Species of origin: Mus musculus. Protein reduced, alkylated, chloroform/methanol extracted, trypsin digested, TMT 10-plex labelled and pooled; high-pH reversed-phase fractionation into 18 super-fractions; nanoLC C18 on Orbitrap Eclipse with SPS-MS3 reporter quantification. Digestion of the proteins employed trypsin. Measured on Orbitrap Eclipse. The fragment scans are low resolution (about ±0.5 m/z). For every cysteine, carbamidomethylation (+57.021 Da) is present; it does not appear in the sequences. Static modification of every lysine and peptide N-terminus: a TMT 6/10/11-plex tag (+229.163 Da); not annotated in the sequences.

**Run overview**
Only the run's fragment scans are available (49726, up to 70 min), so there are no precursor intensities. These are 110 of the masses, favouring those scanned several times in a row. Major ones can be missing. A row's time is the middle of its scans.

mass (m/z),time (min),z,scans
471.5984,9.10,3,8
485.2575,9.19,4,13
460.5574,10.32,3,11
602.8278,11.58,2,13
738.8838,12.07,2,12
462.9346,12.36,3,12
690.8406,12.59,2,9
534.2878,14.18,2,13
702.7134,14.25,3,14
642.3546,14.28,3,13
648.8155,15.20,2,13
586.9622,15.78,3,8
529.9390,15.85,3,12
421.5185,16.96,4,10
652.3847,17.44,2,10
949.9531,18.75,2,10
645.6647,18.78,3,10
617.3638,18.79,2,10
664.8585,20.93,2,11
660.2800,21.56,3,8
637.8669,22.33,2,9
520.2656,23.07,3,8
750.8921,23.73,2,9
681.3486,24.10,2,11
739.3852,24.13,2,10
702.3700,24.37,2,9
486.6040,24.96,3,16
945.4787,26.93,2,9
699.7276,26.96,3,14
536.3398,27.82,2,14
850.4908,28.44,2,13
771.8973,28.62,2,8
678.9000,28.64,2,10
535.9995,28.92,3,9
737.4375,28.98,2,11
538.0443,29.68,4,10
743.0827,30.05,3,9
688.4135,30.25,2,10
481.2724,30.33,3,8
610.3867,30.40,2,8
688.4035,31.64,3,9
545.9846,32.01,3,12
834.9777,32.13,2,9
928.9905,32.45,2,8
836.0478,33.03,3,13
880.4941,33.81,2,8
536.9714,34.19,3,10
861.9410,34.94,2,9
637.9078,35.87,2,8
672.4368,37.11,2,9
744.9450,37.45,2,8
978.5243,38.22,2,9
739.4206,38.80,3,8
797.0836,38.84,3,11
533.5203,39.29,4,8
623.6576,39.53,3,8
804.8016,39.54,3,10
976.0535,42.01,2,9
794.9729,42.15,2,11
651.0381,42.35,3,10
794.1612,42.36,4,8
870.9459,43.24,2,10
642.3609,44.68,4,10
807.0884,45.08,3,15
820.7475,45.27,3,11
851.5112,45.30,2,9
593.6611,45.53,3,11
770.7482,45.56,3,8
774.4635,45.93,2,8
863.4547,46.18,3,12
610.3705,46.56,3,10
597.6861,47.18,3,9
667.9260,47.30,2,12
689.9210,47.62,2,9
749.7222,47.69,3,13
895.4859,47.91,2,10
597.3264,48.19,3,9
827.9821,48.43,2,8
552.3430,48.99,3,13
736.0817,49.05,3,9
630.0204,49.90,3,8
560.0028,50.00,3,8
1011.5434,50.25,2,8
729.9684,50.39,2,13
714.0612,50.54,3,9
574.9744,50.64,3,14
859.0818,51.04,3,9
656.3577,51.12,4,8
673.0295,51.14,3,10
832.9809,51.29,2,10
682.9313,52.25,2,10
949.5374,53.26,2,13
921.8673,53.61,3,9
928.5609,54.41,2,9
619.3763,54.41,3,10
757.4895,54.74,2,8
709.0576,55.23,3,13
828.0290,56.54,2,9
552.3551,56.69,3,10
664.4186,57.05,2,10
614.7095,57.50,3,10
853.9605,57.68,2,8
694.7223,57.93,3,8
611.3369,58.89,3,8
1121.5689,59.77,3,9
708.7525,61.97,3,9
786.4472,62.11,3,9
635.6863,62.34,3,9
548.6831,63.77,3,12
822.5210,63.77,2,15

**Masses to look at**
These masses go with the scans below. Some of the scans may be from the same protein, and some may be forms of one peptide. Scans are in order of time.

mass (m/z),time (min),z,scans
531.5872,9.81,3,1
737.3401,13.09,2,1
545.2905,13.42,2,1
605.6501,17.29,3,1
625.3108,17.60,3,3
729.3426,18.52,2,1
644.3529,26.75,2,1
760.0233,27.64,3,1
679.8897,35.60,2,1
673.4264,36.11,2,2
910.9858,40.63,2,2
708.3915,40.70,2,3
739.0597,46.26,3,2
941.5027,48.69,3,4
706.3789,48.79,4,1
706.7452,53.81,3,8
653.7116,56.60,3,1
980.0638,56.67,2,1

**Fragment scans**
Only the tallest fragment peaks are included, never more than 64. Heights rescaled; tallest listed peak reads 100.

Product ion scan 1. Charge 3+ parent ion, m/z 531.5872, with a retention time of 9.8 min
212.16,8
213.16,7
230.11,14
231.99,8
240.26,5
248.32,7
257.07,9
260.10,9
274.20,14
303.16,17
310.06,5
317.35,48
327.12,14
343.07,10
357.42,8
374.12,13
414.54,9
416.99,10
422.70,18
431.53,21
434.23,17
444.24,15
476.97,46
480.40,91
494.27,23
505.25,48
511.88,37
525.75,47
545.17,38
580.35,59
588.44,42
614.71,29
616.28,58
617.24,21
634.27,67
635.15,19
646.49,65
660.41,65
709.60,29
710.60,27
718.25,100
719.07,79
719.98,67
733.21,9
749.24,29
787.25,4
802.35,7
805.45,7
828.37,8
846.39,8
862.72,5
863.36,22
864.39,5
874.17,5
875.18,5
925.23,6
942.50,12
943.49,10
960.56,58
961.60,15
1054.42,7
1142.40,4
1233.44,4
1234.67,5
Candidate: SCRPNDEACVR 99%
Protein: Fibulin-1 (Fbln1, Q08879)
Assigned peaks:
b6 2+	480.40
y5	634.27
b9 2+	660.41
b8 2+	580.35
y8	960.56
b1 or b3 2+	317.35
y4	505.25
precursor-H2O 3+	525.75
b7 2+	545.17
y6	749.24
y7	863.36
y5 isotope	635.15
b5 2+	422.70
y3	434.23
y8 isotope	961.60
y2	274.20
y8-H2O or b6-NH3	942.50
y2-NH3	257.07
y7-NH3	846.39
y7 isotope	864.39

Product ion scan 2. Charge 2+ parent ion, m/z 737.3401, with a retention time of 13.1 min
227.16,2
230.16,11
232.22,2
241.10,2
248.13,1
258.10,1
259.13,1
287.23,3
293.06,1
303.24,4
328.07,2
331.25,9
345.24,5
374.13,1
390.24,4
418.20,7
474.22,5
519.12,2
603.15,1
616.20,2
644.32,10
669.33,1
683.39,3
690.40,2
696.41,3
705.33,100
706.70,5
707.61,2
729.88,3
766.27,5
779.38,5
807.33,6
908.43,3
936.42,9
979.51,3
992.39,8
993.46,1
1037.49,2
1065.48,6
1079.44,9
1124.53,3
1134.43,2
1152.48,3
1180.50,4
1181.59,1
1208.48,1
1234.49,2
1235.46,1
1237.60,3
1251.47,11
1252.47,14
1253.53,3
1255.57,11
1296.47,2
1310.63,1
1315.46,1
Candidate: TSPEYEESM[+15.9949]R 90%
Protein: Endoplasmic reticulum resident protein 27 (Erp27, Q9D8U3)
Assigned peaks:
b4	644.32
b1	331.25
b6	936.42
b2	418.20
b5	807.33
b7	1065.48
a5	779.38
a1	303.24
a2	390.24
b8	1152.48
a6	908.43
a8	1124.53

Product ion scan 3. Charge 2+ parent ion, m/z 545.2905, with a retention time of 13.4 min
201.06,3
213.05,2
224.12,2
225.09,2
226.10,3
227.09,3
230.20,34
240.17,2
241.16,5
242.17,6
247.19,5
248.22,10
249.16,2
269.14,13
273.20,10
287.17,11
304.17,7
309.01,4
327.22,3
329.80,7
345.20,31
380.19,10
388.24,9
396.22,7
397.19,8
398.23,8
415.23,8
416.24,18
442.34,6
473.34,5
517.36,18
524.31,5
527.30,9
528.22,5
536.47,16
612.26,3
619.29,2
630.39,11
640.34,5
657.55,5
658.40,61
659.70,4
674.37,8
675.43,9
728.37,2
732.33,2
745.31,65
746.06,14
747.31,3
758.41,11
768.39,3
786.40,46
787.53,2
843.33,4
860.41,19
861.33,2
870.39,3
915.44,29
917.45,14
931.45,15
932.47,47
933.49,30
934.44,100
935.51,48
Candidate: DAELQER 99%
Protein: cGMP-dependent protein kinase 2 (Prkg2, Q61410) (or a close relative)
Assigned peaks:
y6	745.31
b4	658.40
b5	786.40
b1	345.20
b6	915.44
b2	416.24
a3	517.36
precursor-H2O 2+	536.47
y2-NH3	287.17
a5	758.41
a4	630.39
y4 2+	273.20
a2	388.24
b3-H2O or y4-H2O	527.30
y5	674.37
y3-NH3	415.23
b2-H2O	398.23
y2	304.17
b4-H2O	640.34
b5-H2O	768.39
b5 isotope	787.53
y6-NH3	728.37

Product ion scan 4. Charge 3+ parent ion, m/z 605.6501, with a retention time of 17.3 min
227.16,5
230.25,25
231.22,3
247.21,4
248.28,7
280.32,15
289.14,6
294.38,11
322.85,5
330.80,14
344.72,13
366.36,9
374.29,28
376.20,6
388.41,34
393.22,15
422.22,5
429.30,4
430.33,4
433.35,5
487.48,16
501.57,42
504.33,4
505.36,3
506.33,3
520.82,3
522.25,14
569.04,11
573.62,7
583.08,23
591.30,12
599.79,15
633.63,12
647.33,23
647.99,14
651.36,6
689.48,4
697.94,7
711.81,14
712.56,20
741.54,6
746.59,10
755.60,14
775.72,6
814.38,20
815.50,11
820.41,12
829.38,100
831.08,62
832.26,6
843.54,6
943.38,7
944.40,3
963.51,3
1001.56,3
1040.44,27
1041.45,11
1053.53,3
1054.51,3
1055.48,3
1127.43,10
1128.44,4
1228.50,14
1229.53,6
Candidate: KTSPEYEESMR 99%
Protein: Endoplasmic reticulum resident protein 27 (Erp27, Q9D8U3)
Assigned peaks:
b5 2+	501.57
b3 2+	388.41
y8	1040.44
b6 2+	583.08
b7 2+	647.33
y6	814.38
y3	393.22
precursor-H2O 3+	599.79
b9 2+	755.60
y4	522.25
y10	1228.50
b8 2+	711.81
b2 2+	344.72
y6 isotope	815.50
b1 2+	294.38
y8 isotope	1041.45
b9-H2O 2+	746.59
y9	1127.43
y7	943.38
y3-NH3	376.20
y10 isotope	1229.53
y5	651.36
y2-NH3	289.14
y9 isotope	1128.44
y4-H2O	504.33
b5	1001.56
y8 2+	520.82
y7 isotope	944.40

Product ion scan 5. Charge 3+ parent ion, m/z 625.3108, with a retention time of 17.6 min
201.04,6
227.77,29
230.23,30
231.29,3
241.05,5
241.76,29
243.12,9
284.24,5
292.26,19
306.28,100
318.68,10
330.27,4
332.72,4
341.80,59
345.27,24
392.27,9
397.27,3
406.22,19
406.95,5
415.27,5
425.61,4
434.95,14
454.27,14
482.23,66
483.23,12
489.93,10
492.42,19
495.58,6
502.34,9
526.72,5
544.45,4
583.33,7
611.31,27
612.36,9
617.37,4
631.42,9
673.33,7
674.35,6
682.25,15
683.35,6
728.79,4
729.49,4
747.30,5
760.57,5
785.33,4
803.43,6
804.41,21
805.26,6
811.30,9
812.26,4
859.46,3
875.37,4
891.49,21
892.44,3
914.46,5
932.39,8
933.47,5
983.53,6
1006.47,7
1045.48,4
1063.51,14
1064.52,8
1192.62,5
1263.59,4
Candidate: DHEAEGDSGKEEL 99%
Protein: Endoplasmic reticulum resident protein 27 (Erp27, Q9D8U3)
Assigned peaks:
b3 2+	306.28
b2	482.23
b4 2+	341.80
b2 2+	241.76
b3	611.31
b1	345.27
y6	891.49
y5	804.41
b5 2+	406.22
b7 2+	492.42
b4	682.25
b6 2+	434.95
y8	1063.51
a2	454.27
b2 isotope	483.23
b3 isotope	612.36
y2-H2O	243.12
b5	811.30
y8 isotope	1064.52
a3	583.33
y7	1006.47
y5 isotope	805.26
b7	983.53
b4 isotope	683.35
y4	747.30
b8-H2O 2+	526.72
y9	1192.62
y8-H2O	1045.48
y4-H2O	729.49
y10	1263.59
b5 isotope	812.26
y6 isotope	892.44

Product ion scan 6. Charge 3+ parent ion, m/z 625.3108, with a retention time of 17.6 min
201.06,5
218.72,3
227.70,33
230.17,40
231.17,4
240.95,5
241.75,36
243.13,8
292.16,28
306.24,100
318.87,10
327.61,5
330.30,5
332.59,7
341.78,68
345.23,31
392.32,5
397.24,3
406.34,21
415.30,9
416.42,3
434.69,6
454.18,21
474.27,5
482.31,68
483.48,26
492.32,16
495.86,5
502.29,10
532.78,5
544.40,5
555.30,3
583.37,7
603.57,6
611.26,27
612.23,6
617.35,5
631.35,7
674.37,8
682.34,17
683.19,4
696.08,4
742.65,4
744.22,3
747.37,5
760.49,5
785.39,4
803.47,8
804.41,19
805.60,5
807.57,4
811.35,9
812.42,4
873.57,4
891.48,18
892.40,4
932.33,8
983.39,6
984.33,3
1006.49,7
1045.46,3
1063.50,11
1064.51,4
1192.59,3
Same precursor as scan 5 and at about the same time. The peaks in common include that scan's b7, b7 2+, y4, y5, y6, y7, y8 and y9.
Candidate: DHEAEGDSGKEEL 99%
Protein: Endoplasmic reticulum resident protein 27 (Erp27, Q9D8U3)
Assigned peaks:
b3 2+	306.24
b4 2+	341.78
b2	482.31
b2 2+	241.75
b1	345.23
b3	611.26
b2 isotope	483.48
b5 2+	406.34
a2	454.18
y5	804.41
y6	891.48
b4	682.34
b7 2+	492.32
y8	1063.50
b5	811.35
y2-H2O	243.13
a3	583.37
y7	1006.49
b6 2+	434.69
b3 isotope	612.23
b7	983.39
y5 isotope	805.60
y4	747.37
b11 2+	807.57
y6 isotope	892.40
y8 isotope	1064.51
b5 isotope	812.42
b4 isotope	683.19
b7 isotope	984.33
y9	1192.59

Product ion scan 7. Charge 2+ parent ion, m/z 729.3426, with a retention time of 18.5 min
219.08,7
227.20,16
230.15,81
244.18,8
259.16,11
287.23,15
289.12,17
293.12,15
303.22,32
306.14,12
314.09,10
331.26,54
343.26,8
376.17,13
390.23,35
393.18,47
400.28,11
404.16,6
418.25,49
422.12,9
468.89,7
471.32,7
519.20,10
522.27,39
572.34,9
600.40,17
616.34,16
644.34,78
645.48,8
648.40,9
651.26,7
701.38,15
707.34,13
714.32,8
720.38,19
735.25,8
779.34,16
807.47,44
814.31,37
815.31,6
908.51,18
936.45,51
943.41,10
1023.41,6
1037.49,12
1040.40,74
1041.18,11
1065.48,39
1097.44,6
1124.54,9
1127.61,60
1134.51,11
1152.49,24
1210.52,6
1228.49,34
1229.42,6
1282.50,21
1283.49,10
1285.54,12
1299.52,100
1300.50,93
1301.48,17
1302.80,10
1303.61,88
Compared with scan 2, this peptide measures about 16.00 Da lighter. Shared peaks include that scan's b1, b2, b4, b5, b6, b7 and b8.
Candidate: TSPEYEESMR 99%
Protein: Endoplasmic reticulum resident protein 27 (Erp27, Q9D8U3)
Assigned peaks:
b4	644.34
y8	1040.40
y9	1127.61
b1	331.26
b6	936.45
b2	418.25
y3	393.18
b5	807.47
y4	522.27
b7	1065.48
y6	814.31
a2	390.23
a1	303.22
b8	1152.49
precursor-H2O 2+	720.38
y2-NH3	289.12
a4	616.34
y3-NH3	376.17
a7	1037.49
y2	306.14
b8-H2O	1134.51
b2-H2O	400.28
y7	943.41
a8	1124.54
b4 isotope	645.48
y5	651.26
y8-NH3	1023.41
y6 isotope	815.31

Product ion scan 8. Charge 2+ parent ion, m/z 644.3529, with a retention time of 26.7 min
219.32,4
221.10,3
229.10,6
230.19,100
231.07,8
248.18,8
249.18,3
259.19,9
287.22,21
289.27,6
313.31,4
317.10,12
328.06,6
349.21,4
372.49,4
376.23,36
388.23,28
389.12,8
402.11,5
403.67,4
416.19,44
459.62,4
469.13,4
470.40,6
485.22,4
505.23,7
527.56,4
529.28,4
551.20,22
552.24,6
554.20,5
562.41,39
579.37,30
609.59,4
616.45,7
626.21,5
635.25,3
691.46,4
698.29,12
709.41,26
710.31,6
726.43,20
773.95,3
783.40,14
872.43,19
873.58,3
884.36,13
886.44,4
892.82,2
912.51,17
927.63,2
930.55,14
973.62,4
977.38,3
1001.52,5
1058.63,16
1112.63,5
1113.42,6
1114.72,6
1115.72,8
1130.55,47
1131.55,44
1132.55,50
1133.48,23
Candidate: GEYFGEK 99%
Protein: cGMP-dependent protein kinase 2 (Prkg2, Q61410)
Assigned peaks:
b2	416.19
y3	562.41
y1	376.23
b3	579.37
a2	388.23
y4	709.41
a3	551.20
b1	287.22
b4	726.43
y5	872.43
b6	912.51
b5	783.40
a6	884.36
a1	259.19
y2	505.23
y4 isotope	710.31
y6	1001.52
y4-H2O	691.46
y5 isotope	873.58

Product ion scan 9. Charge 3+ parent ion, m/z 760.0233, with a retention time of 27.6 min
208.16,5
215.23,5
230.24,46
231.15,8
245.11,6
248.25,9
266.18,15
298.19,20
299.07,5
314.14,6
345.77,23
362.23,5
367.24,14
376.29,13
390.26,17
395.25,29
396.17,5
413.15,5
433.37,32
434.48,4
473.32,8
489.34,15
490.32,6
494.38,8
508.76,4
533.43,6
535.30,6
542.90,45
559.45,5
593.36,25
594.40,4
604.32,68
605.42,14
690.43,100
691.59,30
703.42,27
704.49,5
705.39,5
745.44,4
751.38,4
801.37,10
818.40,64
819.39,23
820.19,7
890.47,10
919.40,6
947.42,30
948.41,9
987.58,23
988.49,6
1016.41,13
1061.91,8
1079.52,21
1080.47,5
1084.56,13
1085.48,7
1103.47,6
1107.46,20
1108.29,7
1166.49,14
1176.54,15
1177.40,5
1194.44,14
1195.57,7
Candidate: CVDVDECSPPAEPCGK 99%
Protein: Fibulin-1 (Fbln1, Q08879)
Assigned peaks:
y4	690.43
b3	604.32
b5	818.40
y8 2+	542.90
y2	433.37
y4 isotope	691.59
b6	947.42
b4	703.42
y3	593.36
y7	987.58
y4 2+	345.77
a7	1079.52
b7	1107.46
b1	390.26
b8-H2O	1176.54
b2	489.34
b3 isotope	605.42
b8	1194.44
y1	376.29
y8	1084.56
y5-H2O or b5-NH3	801.37
y6	890.47
b6 isotope	948.41
y7 2+	494.38
y8 isotope	1085.48
b7 isotope	1108.29
b8 isotope	1195.57
y7 isotope	988.49
b2 isotope	490.32
b4 isotope	704.49
a1	362.23
b8-H2O isotope	1177.40
y3 isotope	594.40
y2 isotope	434.48

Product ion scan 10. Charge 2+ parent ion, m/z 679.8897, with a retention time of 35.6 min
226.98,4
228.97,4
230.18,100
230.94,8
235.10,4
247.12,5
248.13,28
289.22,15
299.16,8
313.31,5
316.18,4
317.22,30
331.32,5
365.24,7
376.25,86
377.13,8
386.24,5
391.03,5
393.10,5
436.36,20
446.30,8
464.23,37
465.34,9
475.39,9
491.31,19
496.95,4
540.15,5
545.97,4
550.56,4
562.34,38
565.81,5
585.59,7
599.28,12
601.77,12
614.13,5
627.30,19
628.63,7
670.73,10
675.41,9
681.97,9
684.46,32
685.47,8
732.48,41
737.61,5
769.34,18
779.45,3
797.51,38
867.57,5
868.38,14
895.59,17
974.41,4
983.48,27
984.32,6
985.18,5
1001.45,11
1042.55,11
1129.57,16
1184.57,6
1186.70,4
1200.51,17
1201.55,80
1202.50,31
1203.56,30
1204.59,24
Candidate: SFYGIADK 99%
Protein: Alpha-1,6-mannosyl-glycoprotein 2-beta-N-acetylglucosaminyltransferase (Mgat2, Q921V5)
Assigned peaks:
y1	376.25
y5	732.48
y3	562.34
b5	797.51
b2	464.23
b4	684.46
b1	317.22
b7	983.48
a2	436.36
y2	491.31
b3	627.30
y6	895.59
a1	289.22
b6	868.38
a3	599.28
y7	1042.55
precursor-H2O 2+	670.73
y4	675.41
b2 isotope	465.34
b4 isotope	685.47
y1 isotope	377.13
b2-H2O	446.30
b7 isotope	984.32
b5-H2O	779.45

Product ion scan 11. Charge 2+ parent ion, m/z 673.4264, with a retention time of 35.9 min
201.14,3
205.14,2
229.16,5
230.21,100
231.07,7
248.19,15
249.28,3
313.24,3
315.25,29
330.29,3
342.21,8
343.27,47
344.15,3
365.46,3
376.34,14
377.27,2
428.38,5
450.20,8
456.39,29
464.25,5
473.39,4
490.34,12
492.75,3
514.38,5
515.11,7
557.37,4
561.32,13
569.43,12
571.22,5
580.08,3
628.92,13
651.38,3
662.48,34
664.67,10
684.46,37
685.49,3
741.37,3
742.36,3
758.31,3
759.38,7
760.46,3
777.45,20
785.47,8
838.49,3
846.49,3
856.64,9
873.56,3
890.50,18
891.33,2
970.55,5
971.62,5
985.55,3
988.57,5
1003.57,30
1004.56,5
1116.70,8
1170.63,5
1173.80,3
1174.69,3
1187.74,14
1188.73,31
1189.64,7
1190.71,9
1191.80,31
Candidate: LITDALNK 95%; alternatively LITDLANK 5%
Two adjacent residues could be the other way round.
Protein: cGMP-dependent protein kinase 2 (Prkg2, Q61410)
Assigned peaks (top candidate):
b1	343.27
y7	1003.57
a1	315.25
b2	456.39
y6	890.50
y1	376.34
y2	490.34
precursor-H2O 2+	664.67
b6	856.64
b7	970.55
y7 isotope	1004.56
a2	428.38
y2-NH3	473.39
b3	557.37
b6-H2O	838.49
y6-NH3	873.56
y7-H2O	985.55
y6 isotope	891.33
y1 isotope	377.27

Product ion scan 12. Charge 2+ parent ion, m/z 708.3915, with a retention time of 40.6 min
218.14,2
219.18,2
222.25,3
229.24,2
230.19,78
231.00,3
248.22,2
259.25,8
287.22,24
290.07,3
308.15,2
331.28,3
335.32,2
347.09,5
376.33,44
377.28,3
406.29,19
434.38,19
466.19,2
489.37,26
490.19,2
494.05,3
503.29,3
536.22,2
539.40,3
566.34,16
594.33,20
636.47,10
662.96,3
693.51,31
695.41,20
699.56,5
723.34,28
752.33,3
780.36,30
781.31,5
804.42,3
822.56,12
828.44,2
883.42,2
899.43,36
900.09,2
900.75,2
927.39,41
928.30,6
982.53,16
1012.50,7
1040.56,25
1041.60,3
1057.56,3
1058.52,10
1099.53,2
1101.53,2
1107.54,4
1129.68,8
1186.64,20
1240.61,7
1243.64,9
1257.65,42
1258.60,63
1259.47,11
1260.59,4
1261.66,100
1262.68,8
Candidate: GFCEGFLK 99%
Protein: Endoplasmic reticulum resident protein 27 (Erp27, Q9D8U3)
Assigned peaks:
y1	376.33
b6	927.39
a6	899.43
y4	693.51
b5	780.36
b4	723.34
y2	489.37
b7	1040.56
b1	287.22
a4	695.41
b3	594.33
a2	406.29
b2	434.38
y6	982.53
a3	566.34
y5	822.56
y3	636.47
a1	259.25
y7	1129.68
a7	1012.50
b6 isotope	928.30
precursor-H2O 2+	699.56
b5 isotope	781.31
a5	752.33
y5-H2O	804.42
y1 isotope	377.28
b7 isotope	1041.60
y2 isotope	490.19

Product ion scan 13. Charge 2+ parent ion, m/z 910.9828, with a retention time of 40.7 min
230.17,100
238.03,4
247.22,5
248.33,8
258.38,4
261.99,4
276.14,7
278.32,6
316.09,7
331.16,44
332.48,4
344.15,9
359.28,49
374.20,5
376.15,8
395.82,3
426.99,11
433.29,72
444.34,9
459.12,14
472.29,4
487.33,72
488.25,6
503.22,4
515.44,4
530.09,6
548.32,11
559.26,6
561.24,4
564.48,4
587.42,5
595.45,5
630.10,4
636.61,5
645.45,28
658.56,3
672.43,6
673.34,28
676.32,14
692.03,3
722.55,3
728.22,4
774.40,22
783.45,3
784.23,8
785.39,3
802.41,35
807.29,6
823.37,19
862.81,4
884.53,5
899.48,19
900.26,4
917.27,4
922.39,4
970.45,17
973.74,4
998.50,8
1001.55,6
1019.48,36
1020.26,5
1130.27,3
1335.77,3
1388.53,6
Candidate: EQWEPVFQDGK 99%
Protein: Protein FRG1 (Frg1, P97376)
Assigned peaks:
b2	487.33
y2	433.29
b1	359.28
a1	331.16
y7	1019.48
b4	802.41
a3	645.45
b3	673.34
a4	774.40
y5	823.37
b5	899.48
a6	970.45
a2	459.12
y4	676.32
y3	548.32
b4-H2O	784.23
b6	998.50
y1	376.15
y7-H2O	1001.55
b2 isotope	488.25
b9	1388.53

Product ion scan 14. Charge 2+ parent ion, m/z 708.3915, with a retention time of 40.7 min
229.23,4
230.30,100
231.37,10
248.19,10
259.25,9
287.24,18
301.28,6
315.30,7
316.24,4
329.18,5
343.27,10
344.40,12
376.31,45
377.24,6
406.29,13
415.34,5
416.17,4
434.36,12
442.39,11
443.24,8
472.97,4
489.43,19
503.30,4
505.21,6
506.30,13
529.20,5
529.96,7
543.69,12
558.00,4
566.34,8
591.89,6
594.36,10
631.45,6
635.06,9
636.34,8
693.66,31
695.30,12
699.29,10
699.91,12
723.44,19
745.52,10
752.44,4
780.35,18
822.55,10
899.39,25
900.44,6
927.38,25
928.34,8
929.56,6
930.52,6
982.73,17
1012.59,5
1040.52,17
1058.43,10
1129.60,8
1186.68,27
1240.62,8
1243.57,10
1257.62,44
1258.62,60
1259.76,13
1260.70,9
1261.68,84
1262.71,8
The same precursor as scan 12 and at about the same time. Shared peaks include scan 12's b7, y1, y2, y3, y4, y5, y6 and y7.
Candidate: GFCEGFLK 99%
Protein: Endoplasmic reticulum resident protein 27 (Erp27, Q9D8U3)
Assigned peaks:
y1	376.31
y4	693.66
b6	927.38
y2	489.43
b4	723.44
b5	780.35
b1	287.24
y6	982.73
b7	1040.52
a2	406.29
b2	434.36
precursor-H2O 2+	699.29
y5	822.55
b3	594.36
a1	259.25
y3	636.34
y7	1129.60
a3	566.34
b6 isotope	928.34
y1 isotope	377.24
a7	1012.59
a5	752.44

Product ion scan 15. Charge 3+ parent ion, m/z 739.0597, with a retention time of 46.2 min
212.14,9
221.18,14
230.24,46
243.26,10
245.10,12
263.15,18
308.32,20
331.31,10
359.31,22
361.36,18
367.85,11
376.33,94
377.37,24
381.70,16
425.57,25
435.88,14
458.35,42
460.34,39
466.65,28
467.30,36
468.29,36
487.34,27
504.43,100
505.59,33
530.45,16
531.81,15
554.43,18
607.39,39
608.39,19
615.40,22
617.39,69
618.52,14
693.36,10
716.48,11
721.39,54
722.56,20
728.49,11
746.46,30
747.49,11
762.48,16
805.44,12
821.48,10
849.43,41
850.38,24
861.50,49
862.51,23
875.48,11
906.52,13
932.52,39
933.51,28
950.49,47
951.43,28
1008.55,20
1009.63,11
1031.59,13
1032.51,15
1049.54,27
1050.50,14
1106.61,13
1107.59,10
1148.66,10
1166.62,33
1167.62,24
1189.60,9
Candidate: ETFNQTVGTFDELQK 99%
Protein: cGMP-dependent protein kinase 2 (Prkg2, Q61410)
Assigned peaks:
y2	504.43
y1	376.33
y3	617.39
b4	721.39
y5	861.50
b6	950.49
b5	849.43
b2	460.34
b3	607.39
b6-H2O	932.52
y8	1166.62
y2 isotope	505.59
y4	746.46
b6 isotope	951.43
b7	1049.54
y2-NH3	487.34
y1 isotope	377.37
b5 isotope	850.38
y8 isotope	1167.62
y5 isotope	862.51
b1 or y1-NH3	359.31
y6	1008.55
b4 isotope	722.56
b3 isotope	608.39
y3 isotope	618.52
b7 isotope	1050.50
b8	1106.61
b7-H2O	1031.59
y4-H2O	728.49
y4 isotope	747.49
y6 isotope	1009.63
y8-H2O	1148.66
b8 isotope	1107.59
a4	693.36
a1	331.31
a5	821.48
b9-H2O	1189.60

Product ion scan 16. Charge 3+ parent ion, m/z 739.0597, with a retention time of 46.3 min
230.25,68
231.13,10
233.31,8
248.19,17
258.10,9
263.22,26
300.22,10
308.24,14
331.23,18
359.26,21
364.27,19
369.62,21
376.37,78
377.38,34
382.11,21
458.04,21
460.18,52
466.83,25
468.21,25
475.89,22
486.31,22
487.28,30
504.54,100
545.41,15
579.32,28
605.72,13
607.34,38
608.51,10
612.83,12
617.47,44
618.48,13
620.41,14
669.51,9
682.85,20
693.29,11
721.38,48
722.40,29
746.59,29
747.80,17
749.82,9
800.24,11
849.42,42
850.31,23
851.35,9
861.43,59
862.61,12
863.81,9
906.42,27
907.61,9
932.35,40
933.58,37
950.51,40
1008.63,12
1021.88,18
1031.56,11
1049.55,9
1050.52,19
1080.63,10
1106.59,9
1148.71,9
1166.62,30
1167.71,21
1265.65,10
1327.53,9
Same precursor as scan 15 and at about the same time. Shared peaks include that scan's b7, b8, y1, y3, y4, y5, y6 and y8.
Candidate: ETFNQTVGTFDELQK 99%
Protein: cGMP-dependent protein kinase 2 (Prkg2, Q61410)
Assigned peaks:
y1	376.37
y5	861.43
b2	460.18
b4	721.38
y3	617.47
b5	849.42
b6	950.51
b3	607.34
y2-NH3	487.28
y8	1166.62
y4	746.59
b4 isotope	722.40
a3	579.32
b5 isotope	850.31
y2-H2O	486.31
y8 isotope	1167.71
b1	359.26
a1	331.23
y3 isotope	618.48
y6	1008.63
y5 isotope	862.61
b7-H2O	1031.56
b3 isotope	608.51
y9	1265.65
b8	1106.59
b7	1049.55

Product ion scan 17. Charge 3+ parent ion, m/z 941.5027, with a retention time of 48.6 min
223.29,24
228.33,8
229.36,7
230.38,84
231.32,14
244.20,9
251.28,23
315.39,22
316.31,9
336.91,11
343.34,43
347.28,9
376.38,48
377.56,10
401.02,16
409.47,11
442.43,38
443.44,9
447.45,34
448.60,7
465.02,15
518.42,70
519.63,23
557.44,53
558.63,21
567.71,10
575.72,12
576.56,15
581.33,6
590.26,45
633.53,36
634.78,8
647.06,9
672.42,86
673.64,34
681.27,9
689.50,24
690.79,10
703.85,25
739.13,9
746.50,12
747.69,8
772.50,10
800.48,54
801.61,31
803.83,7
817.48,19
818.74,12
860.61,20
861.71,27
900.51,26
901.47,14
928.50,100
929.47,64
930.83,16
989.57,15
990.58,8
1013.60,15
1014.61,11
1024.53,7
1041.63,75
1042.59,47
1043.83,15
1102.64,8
Candidate: LVDDQQLHLNAEDIENLDAAK 99%
Protein: Endoplasmic reticulum resident protein 27 (Erp27, Q9D8U3)
Assigned peaks:
b6	928.50
b4	672.42
b7	1041.63
y3	518.42
b6 isotope	929.47
b5	800.48
b3	557.44
y1	376.38
b7 isotope	1042.59
b1	343.34
b2	442.43
y4	633.53
y2	447.45
b5 isotope	801.61
a1	315.39
b3 isotope	558.63
y6	860.61
y7	989.57
y5	746.50
a5	772.50
y1 isotope	377.56
b11 2+	739.13
b2 isotope	443.44
y7 isotope	990.58
y8	1102.64
y2 isotope	448.60
b12 2+	803.83
b7-NH3	1024.53

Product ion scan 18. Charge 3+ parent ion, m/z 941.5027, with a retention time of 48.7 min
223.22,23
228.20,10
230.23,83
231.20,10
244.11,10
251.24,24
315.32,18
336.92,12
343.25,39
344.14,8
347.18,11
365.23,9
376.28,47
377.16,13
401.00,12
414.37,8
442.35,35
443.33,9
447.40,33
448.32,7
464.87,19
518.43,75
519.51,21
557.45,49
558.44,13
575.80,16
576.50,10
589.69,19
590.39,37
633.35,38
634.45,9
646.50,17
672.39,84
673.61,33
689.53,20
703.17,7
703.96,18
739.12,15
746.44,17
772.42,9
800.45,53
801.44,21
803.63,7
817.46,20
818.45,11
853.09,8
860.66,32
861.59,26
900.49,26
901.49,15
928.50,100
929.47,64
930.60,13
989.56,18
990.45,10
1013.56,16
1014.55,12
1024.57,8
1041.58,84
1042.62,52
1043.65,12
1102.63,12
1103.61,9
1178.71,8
The same precursor as scan 17 and at about the same time. The peaks in common include scan 17's y1, y2, y3, y4, y5, y6, y7 and y8.
Candidate: LVDDQQLHLNAEDIENLDAAK 99%
Protein: Endoplasmic reticulum resident protein 27 (Erp27, Q9D8U3)
Assigned peaks:
b6	928.50
b7	1041.58
b4	672.39
y3	518.43
b6 isotope	929.47
b5	800.45
b7 isotope	1042.62
b3	557.45
y1	376.28
b1	343.25
y4	633.35
b2	442.35
y2	447.40
y6	860.66
a6	900.49
b5 isotope	801.44
y3 isotope	519.51
y7	989.56
a1	315.32
y5	746.44
b9 2+	646.50
a7	1013.56
b11 2+	739.12
b3 isotope	558.44
y1 isotope	377.16
y8	1102.63
y7 isotope	990.45
y4 isotope	634.45
a5	772.42
y8 isotope	1103.61
b2 isotope	443.33
b7-NH3	1024.57
a2	414.37
b8	1178.71
b10 2+	703.17
y2 isotope	448.32
b12 2+	803.63

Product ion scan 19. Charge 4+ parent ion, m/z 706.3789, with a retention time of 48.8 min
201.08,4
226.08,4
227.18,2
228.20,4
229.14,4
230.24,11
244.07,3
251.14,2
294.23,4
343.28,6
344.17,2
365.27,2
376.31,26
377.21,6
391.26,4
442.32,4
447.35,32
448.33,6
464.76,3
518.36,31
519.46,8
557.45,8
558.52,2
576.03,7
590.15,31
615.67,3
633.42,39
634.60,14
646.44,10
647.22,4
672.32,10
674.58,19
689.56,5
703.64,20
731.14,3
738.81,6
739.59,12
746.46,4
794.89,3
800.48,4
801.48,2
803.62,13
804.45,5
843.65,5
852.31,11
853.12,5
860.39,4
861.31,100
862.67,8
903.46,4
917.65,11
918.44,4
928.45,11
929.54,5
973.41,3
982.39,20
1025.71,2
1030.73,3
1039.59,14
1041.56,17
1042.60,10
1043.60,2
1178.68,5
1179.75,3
Same neutral mass as scan 17, at another charge and at about the same time. Recurring here: that scan's b6, b7, b12 2+, y1, y2, y3, y4 and y5.
Candidate: LVDDQQLHLNAEDIENLDAAK 99%
Protein: Endoplasmic reticulum resident protein 27 (Erp27, Q9D8U3)
Assigned peaks:
b13 2+	861.31
y4	633.42
y2	447.35
y3	518.36
b8 2+	590.15
y1	376.31
b10 2+	703.64
b15 2+	982.39
b7	1041.56
y4 isotope	634.60
b12 2+	803.62
b14 2+	917.65
b13-H2O 2+ or b13-NH3 2+	852.31
b6	928.45
b9 2+	646.44
b4	672.32
b7 isotope	1042.60
b3	557.45
y3 isotope	519.46
y2 isotope	448.33
b1	343.28
y1 isotope	377.21
b6 isotope	929.54
b8	1178.68
b5	800.48
b2	442.32
y5	746.46
b8 isotope	1179.75
b3 isotope	558.52
b5 isotope	801.48

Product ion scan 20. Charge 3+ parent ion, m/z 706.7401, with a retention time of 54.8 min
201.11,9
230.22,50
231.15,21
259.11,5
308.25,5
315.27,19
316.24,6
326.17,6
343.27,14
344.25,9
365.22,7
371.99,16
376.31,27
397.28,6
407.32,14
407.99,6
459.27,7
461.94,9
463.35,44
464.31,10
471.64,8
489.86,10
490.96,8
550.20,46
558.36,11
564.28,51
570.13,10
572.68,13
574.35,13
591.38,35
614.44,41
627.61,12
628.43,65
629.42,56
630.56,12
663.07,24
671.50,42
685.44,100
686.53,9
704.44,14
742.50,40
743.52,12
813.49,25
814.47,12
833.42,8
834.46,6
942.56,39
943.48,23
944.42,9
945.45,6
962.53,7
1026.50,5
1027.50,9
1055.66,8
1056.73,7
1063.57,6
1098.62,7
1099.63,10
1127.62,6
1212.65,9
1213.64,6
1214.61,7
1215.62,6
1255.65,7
Candidate: QTVAIAELTEELQSK 99%
Protein: cGMP-dependent protein kinase 2 (Prkg2, Q61410)
Assigned peaks:
y2	463.35
b5	742.50
b7	942.56
y3	591.38
y1	376.31
b6	813.49
b7 isotope	943.48
b5 2+	371.99
b6 2+	407.32
y4	704.44
y3-NH3	574.35
b6 isotope	814.47
b5 isotope	743.52
b3	558.36
y2 isotope	464.31
b9-H2O 2+	570.13
b8	1055.66
y5	833.42
b7 2+	471.64
y6	962.53
b2	459.27
b8 isotope	1056.73
y7	1063.57

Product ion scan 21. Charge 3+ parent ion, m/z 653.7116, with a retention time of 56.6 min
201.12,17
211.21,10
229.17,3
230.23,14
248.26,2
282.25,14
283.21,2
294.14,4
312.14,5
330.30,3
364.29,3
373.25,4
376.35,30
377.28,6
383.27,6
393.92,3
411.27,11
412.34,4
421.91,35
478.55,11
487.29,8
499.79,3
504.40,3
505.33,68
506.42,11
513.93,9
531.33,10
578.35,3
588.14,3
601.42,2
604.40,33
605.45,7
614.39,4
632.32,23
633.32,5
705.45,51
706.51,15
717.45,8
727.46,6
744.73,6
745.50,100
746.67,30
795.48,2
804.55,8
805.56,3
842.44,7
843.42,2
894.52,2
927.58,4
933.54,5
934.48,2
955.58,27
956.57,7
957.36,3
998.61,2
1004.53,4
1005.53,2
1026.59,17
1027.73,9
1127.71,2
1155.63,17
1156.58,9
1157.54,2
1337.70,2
Candidate: WDTLPIAEVTVEK 99%
Protein: Endoplasmic reticulum resident protein 27 (Erp27, Q9D8U3)
Assigned peaks:
b4	745.50
y2	505.33
y4	705.45
b5 2+	421.91
y3	604.40
y1	376.35
b4 isotope	746.67
b6	955.58
b3	632.32
b7	1026.59
b8	1155.63
y4 isotope	706.51
y2 isotope	506.42
b6 2+	478.55
b2	531.33
b8 isotope	1156.58
b7 2+	513.93
b7 isotope	1027.73
y5	804.55
a4	717.45
y2-H2O	487.29
b5	842.44
b6 isotope	956.57
y3 isotope	605.45
b4-H2O	727.46
y1 isotope	377.28
b3 isotope	633.32
y6	933.54
y7	1004.53
b3-H2O	614.39
y5 isotope	805.56
b8 2+	578.35
y7 isotope	1005.53
b5 isotope	843.42
y6 isotope	934.48

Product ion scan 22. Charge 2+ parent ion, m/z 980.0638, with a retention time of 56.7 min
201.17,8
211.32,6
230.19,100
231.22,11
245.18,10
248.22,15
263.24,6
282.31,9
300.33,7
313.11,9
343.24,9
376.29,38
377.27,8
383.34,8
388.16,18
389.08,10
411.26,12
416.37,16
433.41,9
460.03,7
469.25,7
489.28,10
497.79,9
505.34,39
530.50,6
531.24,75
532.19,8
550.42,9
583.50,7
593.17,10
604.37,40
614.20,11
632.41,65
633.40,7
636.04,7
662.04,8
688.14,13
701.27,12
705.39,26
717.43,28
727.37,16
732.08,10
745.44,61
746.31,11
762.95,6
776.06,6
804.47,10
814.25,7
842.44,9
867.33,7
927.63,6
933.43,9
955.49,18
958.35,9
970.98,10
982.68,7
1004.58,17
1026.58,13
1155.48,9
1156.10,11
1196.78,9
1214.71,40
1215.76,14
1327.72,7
Same neutral mass as scan 21, in a different charge state and at about the same time. The peaks in common include scan 21's b7, b8, y1, y2, y4, y5, y6 and y7.
Candidate: WDTLPIAEVTVEK 99%
Protein: Endoplasmic reticulum resident protein 27 (Erp27, Q9D8U3)
Assigned peaks:
b2	531.24
b3	632.41
b4	745.44
y3 or a3	604.37
y9	1214.71
y2	505.34
y1	376.29
a4	717.43
y4	705.39
a1	388.16
b6	955.49
y7	1004.58
b4-H2O	727.37
b1	416.37
y9 isotope	1215.76
b7	1026.58
b4 isotope	746.31
y5	804.47
precursor-H2O 2+	970.98
y6	933.43
b5	842.44
b8	1155.48
y9-H2O	1196.78
y1 isotope	377.27
b2 isotope	532.19
b3 isotope	633.40
a6	927.63

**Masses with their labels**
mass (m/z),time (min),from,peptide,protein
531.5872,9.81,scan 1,SCRPNDEACVR,Fbln1
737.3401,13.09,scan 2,TSPEYEESM[+15.9949]R,Erp27
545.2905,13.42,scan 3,DAELQER,Prkg2 (or a close relative)
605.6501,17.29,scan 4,KTSPEYEESMR,Erp27
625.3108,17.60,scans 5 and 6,DHEAEGDSGKEEL,Erp27
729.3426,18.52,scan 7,TSPEYEESMR,Erp27
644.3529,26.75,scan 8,GEYFGEK,Prkg2
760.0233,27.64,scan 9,CVDVDECSPPAEPCGK,Fbln1
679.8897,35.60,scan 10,SFYGIADK,Mgat2
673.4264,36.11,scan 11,LITDALNK,Prkg2
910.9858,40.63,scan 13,EQWEPVFQDGK,Frg1
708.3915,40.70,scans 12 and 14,GFCEGFLK,Erp27
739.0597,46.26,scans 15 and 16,ETFNQTVGTFDELQK,Prkg2
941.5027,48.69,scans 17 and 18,LVDDQQLHLNAEDIENLDAAK,Erp27
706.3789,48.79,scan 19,LVDDQQLHLNAEDIENLDAAK,Erp27
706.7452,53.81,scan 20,QTVAIAELTEELQSK,Prkg2
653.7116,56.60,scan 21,WDTLPIAEVTVEK,Erp27
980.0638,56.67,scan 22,WDTLPIAEVTVEK,Erp27

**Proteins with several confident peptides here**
- Scans 1 and 9: 2 peptides of Fibulin-1 (Fbln1, Q08879). These scans cover residues 356-371 and 582-592 of its 705 residues.
- Scans 2, 4, 5, 6, 7, 12, 14, 17, 18, 19, 21 and 22: 6 peptides of Endoplasmic reticulum resident protein 27 (Erp27, Q9D8U3). These scans cover residues 111-131, 170-180, 232-244, 247-254 and 260-272 of its 272 residues.
- Scans 3, 8, 11, 15, 16 and 20: 5 peptides of cGMP-dependent protein kinase 2 (Prkg2, Q61410). These scans cover residues 41-47, 61-75, 158-165, 352-358 and 385-399 of its 762 residues. 1 of the peptides could also come from a close relative.